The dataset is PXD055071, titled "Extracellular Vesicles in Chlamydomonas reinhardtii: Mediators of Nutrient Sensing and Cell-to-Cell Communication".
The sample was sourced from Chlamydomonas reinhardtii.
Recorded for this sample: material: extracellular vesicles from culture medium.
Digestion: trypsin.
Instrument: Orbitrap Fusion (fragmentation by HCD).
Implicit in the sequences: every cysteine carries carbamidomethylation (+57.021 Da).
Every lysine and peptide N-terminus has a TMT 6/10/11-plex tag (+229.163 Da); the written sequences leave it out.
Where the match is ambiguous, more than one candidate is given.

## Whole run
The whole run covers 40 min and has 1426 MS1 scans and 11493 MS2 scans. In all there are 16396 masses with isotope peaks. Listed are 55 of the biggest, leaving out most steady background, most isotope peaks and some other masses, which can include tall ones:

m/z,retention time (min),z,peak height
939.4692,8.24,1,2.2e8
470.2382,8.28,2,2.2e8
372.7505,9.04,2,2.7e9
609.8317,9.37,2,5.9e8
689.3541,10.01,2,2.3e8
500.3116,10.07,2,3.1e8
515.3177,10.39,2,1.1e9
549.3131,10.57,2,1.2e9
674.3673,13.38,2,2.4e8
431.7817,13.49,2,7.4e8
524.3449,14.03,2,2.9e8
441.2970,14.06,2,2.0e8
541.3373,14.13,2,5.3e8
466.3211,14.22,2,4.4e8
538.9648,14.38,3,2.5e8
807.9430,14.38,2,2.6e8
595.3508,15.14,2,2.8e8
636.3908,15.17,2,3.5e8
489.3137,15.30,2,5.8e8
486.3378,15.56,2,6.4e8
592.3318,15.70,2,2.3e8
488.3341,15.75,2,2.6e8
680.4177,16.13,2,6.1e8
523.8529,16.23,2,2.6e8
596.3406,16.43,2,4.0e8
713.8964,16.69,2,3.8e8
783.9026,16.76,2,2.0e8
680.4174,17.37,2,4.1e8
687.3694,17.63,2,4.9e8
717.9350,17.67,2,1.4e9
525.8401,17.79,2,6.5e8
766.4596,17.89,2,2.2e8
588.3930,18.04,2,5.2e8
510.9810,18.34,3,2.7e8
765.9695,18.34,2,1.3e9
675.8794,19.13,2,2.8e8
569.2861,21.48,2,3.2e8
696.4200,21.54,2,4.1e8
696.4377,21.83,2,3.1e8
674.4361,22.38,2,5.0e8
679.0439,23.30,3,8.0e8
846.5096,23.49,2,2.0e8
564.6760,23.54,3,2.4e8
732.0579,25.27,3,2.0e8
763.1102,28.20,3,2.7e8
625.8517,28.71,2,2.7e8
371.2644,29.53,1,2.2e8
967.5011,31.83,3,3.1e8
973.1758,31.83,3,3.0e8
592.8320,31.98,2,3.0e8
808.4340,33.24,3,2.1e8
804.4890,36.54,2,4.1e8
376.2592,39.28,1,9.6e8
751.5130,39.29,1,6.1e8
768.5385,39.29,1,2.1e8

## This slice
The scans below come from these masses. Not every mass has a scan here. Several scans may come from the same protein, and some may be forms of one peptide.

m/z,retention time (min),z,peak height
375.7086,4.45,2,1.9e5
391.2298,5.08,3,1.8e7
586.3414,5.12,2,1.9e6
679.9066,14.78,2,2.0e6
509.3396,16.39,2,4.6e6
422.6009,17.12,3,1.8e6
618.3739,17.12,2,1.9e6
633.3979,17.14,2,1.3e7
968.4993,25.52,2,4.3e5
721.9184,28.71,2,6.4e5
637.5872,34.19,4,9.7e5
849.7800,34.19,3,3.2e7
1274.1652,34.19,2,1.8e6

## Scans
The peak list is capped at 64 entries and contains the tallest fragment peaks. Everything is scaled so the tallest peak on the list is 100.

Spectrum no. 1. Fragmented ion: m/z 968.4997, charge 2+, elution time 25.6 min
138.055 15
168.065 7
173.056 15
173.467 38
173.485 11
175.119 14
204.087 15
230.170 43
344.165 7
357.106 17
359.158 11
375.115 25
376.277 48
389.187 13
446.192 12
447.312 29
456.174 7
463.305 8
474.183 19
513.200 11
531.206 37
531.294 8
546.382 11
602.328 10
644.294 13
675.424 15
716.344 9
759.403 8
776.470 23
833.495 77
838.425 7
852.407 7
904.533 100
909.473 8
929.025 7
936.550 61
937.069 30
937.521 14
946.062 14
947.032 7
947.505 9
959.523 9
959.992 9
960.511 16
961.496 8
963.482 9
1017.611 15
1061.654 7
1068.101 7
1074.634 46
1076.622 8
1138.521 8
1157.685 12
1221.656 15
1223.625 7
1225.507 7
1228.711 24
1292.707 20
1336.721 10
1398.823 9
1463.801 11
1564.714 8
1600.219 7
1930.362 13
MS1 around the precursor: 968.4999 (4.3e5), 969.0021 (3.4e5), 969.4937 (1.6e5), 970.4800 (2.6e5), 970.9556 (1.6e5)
Peak identities: nothing assigned
Ranking: not identified

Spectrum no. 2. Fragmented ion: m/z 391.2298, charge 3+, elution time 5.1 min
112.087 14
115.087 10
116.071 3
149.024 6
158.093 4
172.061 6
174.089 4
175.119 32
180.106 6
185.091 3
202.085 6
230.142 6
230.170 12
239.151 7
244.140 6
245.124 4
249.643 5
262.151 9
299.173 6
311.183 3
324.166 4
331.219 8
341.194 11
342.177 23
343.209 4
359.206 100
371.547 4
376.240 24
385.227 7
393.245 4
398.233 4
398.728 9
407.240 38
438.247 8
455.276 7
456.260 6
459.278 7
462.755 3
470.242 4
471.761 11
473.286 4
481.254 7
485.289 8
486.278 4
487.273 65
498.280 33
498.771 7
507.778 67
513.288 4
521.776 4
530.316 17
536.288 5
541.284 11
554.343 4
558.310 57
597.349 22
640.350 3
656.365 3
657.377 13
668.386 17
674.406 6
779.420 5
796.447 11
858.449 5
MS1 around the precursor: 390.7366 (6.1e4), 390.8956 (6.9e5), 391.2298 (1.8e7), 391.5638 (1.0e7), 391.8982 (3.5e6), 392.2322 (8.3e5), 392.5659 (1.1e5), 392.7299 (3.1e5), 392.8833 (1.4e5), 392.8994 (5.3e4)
Peak identities:
175.119  y1
262.151  y2
180.106  y3++
343.209  y6++
487.273  b2
558.310  b3
657.377  b4
407.240  b5++
158.093  y1-NH3
244.140  y2-H2O
245.124  y2-NH3
341.194  y3-H2O
342.177  y3-NH3
498.280  y4-NH3
249.643  y4-NH3++
597.349  y5-NH3
668.386  y6-NH3
470.242  b2-NH3
541.284  b3-NH3
640.350  b4-NH3
796.447  b5-NH3
398.728  b5-NH3++
331.219  a1
459.278  a2
530.316  a3
385.227  prec-H2O+++
185.091  int(PS)
299.173  int(QAV)
455.276  int(QAVR)
112.087  immonium R-NH3
230.170  cleaved tag
Ranking: {"EQAVRPSR": "firm, 99%"}
From: 60S ribosomal protein L36 (CHLRE_12g484050v5, A8JHU2)

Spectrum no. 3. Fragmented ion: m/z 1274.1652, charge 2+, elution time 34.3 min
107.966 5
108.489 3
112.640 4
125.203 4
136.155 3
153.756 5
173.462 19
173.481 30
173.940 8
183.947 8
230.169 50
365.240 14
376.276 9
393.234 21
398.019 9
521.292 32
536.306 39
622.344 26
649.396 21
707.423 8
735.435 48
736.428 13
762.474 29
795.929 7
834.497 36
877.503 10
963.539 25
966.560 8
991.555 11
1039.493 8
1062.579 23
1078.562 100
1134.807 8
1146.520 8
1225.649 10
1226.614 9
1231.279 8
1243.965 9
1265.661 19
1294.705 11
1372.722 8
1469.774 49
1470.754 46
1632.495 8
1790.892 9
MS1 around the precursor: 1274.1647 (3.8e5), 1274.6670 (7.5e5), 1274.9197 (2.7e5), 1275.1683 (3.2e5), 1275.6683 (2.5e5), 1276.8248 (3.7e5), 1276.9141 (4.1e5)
Peak identities:
376.276  y1
536.306  y2
649.396  y3
762.474  y4
877.503  y5
991.555  y6
1062.579  y7
1225.649  y8
1372.722  y9
1469.774  y10
393.234  b1
521.292  b2
622.344  b3
735.435  b4
834.497  b5
963.539  b6
1078.562  b7
365.240  a1
1265.661  prec-NH3++
230.169  cleaved tag
Ranking: {"YQTLVEDPFYANDLICK": "firm, 99%"}
From: Uncharacterized protein (CHLRE_01g010400v5, A8HP72)

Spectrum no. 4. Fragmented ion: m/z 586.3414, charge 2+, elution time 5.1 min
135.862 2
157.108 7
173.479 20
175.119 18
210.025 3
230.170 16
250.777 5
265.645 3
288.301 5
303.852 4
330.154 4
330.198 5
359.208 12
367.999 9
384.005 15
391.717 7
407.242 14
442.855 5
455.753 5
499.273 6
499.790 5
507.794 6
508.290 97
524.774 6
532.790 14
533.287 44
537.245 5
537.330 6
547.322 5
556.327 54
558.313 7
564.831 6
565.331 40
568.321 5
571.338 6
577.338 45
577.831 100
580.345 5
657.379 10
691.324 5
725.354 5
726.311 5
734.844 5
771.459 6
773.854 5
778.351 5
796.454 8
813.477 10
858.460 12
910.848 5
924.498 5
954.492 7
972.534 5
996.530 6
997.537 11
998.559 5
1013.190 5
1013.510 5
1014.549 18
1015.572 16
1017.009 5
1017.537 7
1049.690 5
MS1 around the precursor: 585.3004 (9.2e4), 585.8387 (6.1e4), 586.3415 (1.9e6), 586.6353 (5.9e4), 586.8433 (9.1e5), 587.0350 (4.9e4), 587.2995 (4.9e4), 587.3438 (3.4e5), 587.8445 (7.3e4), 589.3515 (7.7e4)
The same neutral mass as scan 2, at another charge and at about the same time. The peaks in common include that scan's b3, b4, b5++ and y1.
Peak identities:
175.119  y1
359.208  b1
558.313  b3
657.379  b4
813.477  b5
407.242  b5++
157.108  y1-H2O
796.454  b5-NH3
577.338  prec-H2O++
577.831  prec-NH3++
230.170  cleaved tag
Ranking: {"EQAVRPSR": "good, 90%"}
From: 60S ribosomal protein L36 (CHLRE_12g484050v5, A8JHU2)

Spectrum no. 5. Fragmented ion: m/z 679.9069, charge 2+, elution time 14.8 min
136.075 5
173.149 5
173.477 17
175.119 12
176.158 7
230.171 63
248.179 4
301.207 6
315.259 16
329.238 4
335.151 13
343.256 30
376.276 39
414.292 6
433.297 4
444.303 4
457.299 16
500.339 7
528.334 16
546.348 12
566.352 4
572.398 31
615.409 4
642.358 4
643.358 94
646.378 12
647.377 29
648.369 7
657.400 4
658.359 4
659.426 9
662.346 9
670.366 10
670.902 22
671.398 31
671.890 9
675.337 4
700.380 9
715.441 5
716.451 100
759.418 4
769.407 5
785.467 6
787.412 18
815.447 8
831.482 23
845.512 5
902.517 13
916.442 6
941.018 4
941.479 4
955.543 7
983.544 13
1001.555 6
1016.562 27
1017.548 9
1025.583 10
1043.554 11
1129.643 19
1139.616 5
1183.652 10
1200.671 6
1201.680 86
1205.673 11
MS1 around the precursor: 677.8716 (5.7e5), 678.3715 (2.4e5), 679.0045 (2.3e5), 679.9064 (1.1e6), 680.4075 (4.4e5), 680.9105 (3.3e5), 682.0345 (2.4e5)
Peak identities:
376.276  y1
572.398  y3
659.426  y4
716.451  y5
831.482  y6
902.517  y7
1016.562  y8
343.256  b1
457.299  b2
528.334  b3
643.358  b4
700.380  b5
787.412  b6
983.544  b8
769.407  b6-H2O
315.259  a1
500.339  a3
759.418  a6
955.543  a8
670.902  prec-H2O++
671.398  prec-NH3++
230.171  cleaved tag
Ranking: {"LNAN[+0.9840]GSPVK": "firm, 99%"}
From: Endoplasmic reticulum-Golgi intermediate compartment protein 3 (CHLRE_13g579850v5, A0A2K3D097)

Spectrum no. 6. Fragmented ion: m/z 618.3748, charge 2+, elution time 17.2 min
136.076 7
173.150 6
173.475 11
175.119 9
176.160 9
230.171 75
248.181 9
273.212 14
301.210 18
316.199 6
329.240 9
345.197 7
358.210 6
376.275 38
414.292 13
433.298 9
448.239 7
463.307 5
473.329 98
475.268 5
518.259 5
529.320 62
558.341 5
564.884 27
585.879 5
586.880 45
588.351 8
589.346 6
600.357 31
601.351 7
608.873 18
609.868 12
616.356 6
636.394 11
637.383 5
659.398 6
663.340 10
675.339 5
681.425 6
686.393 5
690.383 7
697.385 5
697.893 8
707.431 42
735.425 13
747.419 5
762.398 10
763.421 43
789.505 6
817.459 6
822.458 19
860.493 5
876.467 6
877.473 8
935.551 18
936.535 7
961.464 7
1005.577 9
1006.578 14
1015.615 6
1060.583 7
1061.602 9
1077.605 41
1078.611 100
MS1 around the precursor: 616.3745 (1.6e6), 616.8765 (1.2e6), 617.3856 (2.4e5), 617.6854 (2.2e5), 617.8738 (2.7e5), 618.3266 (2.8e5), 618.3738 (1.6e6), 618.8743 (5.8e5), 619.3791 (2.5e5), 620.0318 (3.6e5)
Peak identities:
376.275  y1
473.329  y2
636.394  y3
707.431  y4
822.458  y5
935.551  y6
301.210  b1
414.292  b2
529.320  b3
600.357  b4
763.421  b5
273.212  a1
735.425  a5
609.868  prec-NH3++
136.076  immonium Y
230.171  cleaved tag
Ranking: {"ALDAYPK": "good, 95%"}
From: Endoplasmic reticulum-Golgi intermediate compartment protein 3 (CHLRE_13g579850v5, A0A2K3D097)

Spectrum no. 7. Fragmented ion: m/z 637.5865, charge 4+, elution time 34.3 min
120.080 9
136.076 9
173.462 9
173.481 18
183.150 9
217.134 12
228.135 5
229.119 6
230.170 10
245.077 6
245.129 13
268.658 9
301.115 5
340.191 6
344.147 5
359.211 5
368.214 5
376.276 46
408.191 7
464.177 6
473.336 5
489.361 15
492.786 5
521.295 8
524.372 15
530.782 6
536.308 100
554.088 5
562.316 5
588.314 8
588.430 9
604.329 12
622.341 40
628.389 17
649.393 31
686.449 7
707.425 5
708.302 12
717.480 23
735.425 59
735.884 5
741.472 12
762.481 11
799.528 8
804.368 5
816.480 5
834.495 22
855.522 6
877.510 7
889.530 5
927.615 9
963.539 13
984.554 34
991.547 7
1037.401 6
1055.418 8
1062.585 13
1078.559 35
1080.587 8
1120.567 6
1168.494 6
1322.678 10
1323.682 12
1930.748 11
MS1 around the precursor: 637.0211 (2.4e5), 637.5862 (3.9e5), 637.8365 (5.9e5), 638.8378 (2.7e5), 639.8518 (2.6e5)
Same neutral mass as scan 3, at another charge and at about the same time. The peaks in common include scan 3's b7, y1, y2, y3, y4, y5, y6 and y7.
Peak identities:
376.276  y1
536.308  y2
268.658  y2++
649.393  y3
762.481  y4
877.510  y5
991.547  y6
1062.585  y7
521.295  b2
622.341  b3
735.425  b4
834.495  b5
963.539  b6
1078.559  b7
1322.678  b9
604.329  b3-H2O
816.480  b5-H2O
217.134  int(PF-CO)
229.119  int(VE)
245.077  int(ED)
245.129  int(PF)
301.115  int(AND)
344.147  int(VED)
408.191  int(PFY)
464.177  int(YAND)
708.302  int(PFYAND)
120.080  immonium F
136.076  immonium Y
230.170  cleaved tag
1323.682  b9 isotope
Ranking: {"YQTLVEDPFYANDLICK": "firm, 99%"}
From: Uncharacterized protein (CHLRE_01g010400v5, A8HP72)

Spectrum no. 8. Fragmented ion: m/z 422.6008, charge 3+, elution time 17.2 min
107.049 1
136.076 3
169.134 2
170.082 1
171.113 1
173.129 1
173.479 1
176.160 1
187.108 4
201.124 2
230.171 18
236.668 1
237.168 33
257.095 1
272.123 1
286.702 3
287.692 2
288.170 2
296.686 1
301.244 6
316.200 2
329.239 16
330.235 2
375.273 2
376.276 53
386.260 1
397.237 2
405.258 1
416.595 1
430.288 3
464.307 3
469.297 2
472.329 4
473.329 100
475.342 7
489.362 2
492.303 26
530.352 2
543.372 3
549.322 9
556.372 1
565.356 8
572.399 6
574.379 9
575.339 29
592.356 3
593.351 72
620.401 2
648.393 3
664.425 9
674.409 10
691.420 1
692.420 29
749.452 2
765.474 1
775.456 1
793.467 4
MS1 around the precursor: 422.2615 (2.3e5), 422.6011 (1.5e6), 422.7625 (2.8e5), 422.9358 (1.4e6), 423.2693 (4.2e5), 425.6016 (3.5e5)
Peak identities:
376.276  y1
473.329  y2
237.168  y2++
574.379  y3
287.692  y3++
329.239  b1
492.303  b2
593.351  b3
692.420  b4
793.467  b5
556.372  y3-H2O
575.339  b3-H2O
674.409  b4-H2O
775.456  b5-H2O
301.244  a1
464.307  a2
565.356  a3
664.425  a4
765.474  a5
416.595  prec-H2O+++
173.129  int(TV-CO)
201.124  int(TV)
136.076  immonium Y
230.171  cleaved tag
Ranking: {"VYTVTPK": "firm, 98%"}
From: Small ribosomal subunit protein uS12c (rps12, P14149)

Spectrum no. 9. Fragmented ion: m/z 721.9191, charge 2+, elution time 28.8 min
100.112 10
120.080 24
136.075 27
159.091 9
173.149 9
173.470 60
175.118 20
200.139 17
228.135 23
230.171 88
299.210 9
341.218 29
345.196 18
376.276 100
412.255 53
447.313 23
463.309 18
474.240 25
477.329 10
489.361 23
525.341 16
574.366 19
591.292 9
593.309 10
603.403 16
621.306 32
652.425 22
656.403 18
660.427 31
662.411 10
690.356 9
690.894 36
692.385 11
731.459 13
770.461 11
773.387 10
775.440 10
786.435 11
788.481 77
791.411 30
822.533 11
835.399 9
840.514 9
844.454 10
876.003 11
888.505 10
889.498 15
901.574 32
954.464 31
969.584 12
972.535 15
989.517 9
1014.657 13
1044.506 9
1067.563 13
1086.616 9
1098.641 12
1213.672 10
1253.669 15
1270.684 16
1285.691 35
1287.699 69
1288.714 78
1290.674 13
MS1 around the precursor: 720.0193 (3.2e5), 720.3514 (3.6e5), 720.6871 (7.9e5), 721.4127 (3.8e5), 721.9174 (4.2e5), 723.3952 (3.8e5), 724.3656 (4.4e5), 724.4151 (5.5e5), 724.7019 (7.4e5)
Peak identities:
376.276  y1
489.361  y2
652.425  y3
822.533  y5
969.584  y6
1098.641  y7
345.196  b1
474.240  b2
621.306  b3
791.411  b5
954.464  b6
1067.563  b7
593.309  a3
120.080  immonium F
136.075  immonium Y
230.171  cleaved tag
Ranking: {"DEFVAYLK": "firm, 98%"}
From: Uncharacterized protein (CHLRE_01g010400v5, A8HP72)

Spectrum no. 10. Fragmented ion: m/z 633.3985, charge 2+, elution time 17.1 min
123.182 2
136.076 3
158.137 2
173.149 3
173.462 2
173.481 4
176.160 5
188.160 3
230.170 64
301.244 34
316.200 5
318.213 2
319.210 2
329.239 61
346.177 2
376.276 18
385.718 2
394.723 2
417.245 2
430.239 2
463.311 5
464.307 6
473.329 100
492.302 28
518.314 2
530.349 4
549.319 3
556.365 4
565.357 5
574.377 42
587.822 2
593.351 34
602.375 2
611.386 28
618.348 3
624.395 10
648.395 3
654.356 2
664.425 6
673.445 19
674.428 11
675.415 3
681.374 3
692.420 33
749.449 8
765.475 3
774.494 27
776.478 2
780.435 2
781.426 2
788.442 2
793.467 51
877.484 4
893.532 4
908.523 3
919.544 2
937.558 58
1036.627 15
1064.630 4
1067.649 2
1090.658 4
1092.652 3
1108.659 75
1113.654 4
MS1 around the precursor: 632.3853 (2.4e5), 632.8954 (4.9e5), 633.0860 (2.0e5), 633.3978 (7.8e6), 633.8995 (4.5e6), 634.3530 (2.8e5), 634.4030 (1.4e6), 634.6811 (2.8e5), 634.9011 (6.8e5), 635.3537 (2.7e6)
The same neutral mass as scan 8, in a different charge state and at about the same time. The peaks in common include that scan's b1, b2, b3, b4, b5, y1, y2 and y3.
Peak identities:
376.276  y1
473.329  y2
574.377  y3
673.445  y4
774.494  y5
937.558  y6
329.239  b1
492.302  b2
593.351  b3
692.420  b4
793.467  b5
556.365  y3-H2O
919.544  y6-H2O
301.244  a1
464.307  a2
565.357  a3
664.425  a4
765.475  a5
624.395  prec-H2O++
136.076  immonium Y
230.170  cleaved tag
Ranking: {"VYTVTPK": "firm, 99%"}
From: Small ribosomal subunit protein uS12c (rps12, P14149)

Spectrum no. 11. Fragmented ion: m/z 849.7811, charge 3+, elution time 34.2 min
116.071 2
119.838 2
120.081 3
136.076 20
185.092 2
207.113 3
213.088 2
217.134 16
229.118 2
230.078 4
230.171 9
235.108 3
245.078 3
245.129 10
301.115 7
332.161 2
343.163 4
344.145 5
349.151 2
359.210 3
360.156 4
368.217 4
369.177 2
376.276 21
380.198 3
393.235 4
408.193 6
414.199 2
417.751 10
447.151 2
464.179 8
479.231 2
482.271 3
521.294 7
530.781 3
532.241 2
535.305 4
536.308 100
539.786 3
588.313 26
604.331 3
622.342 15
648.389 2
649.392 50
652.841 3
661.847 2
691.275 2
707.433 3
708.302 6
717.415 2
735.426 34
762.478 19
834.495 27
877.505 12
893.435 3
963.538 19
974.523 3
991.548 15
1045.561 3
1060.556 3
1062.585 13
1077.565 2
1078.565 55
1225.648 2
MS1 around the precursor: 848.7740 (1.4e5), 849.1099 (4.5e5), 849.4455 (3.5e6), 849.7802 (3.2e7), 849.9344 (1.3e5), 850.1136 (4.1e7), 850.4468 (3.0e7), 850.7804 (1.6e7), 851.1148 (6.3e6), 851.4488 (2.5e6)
Same neutral mass as scan 7, at another charge and at about the same time. The peaks in common include that scan's b7, y1, y2, y3, y4, y5, y6 and y7.
Peak identities:
376.276  y1
536.308  y2
649.392  y3
762.478  y4
877.505  y5
991.548  y6
1062.585  y7
1225.648  y8
393.235  b1
521.294  b2
622.342  b3
735.426  b4
834.495  b5
963.538  b6
1078.565  b7
974.523  y6-NH3
1045.561  y7-NH3
604.331  b3-H2O
717.415  b4-H2O
1060.556  b7-H2O
707.433  a4
185.092  int(DP-CO)
207.113  int(YA-CO)
213.088  int(DP)
217.134  int(PF-CO)
229.118  int(VE)
230.078  int(ND)
235.108  int(YA)
245.078  int(ED)
245.129  int(PF)
301.115  int(AND)
343.163  int(NDL)
344.145  int(VED)
349.151  int(YAN)
360.156  int(DPF)
408.193  int(PFY)
414.199  int(ANDL)
464.179  int(YAND)
479.231  int(PFYA)
708.302  int(PFYAND)
120.081  immonium F
136.076  immonium Y
230.171  cleaved tag
Ranking: {"YQTLVEDPFYANDLICK": "firm, 99%"}
From: Uncharacterized protein (CHLRE_01g010400v5, A8HP72)

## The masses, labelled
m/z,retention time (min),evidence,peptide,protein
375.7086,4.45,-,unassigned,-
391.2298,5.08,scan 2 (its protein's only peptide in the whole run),EQAVRPSR,60S ribosomal protein L36 (A8JHU2) (rests on one peptide)
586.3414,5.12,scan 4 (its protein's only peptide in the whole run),EQAVRPSR,60S ribosomal protein L36 (A8JHU2) (rests on one peptide)
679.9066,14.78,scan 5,LNAN[+0.9840]GSPVK,Endoplasmic reticulum-Golgi intermediate compartment protein 3 (A0A2K3D097)
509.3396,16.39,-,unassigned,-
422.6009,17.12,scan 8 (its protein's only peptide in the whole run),VYTVTPK,rps12 (rests on one peptide)
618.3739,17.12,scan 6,ALDAYPK,Endoplasmic reticulum-Golgi intermediate compartment protein 3 (A0A2K3D097)
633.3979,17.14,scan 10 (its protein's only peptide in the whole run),VYTVTPK,rps12 (rests on one peptide)
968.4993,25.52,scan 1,unassigned,-
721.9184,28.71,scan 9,DEFVAYLK,Uncharacterized protein (A8HP72)
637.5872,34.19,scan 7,YQTLVEDPFYANDLICK,Uncharacterized protein (A8HP72)
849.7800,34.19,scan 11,YQTLVEDPFYANDLICK,Uncharacterized protein (A8HP72)
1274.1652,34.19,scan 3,YQTLVEDPFYANDLICK,Uncharacterized protein (A8HP72)

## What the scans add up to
- Scans 3, 7, 9 and 11: 2 peptides of Uncharacterized protein (CHLRE_01g010400v5, A8HP72). These scans cover residues 45-61 and 148-155 of its 187 residues.
- Scans 5 and 6: 2 peptides of Endoplasmic reticulum-Golgi intermediate compartment protein 3 (CHLRE_13g579850v5, A0A2K3D097). These scans cover residues 12-18 and 112-120 of its 426 residues.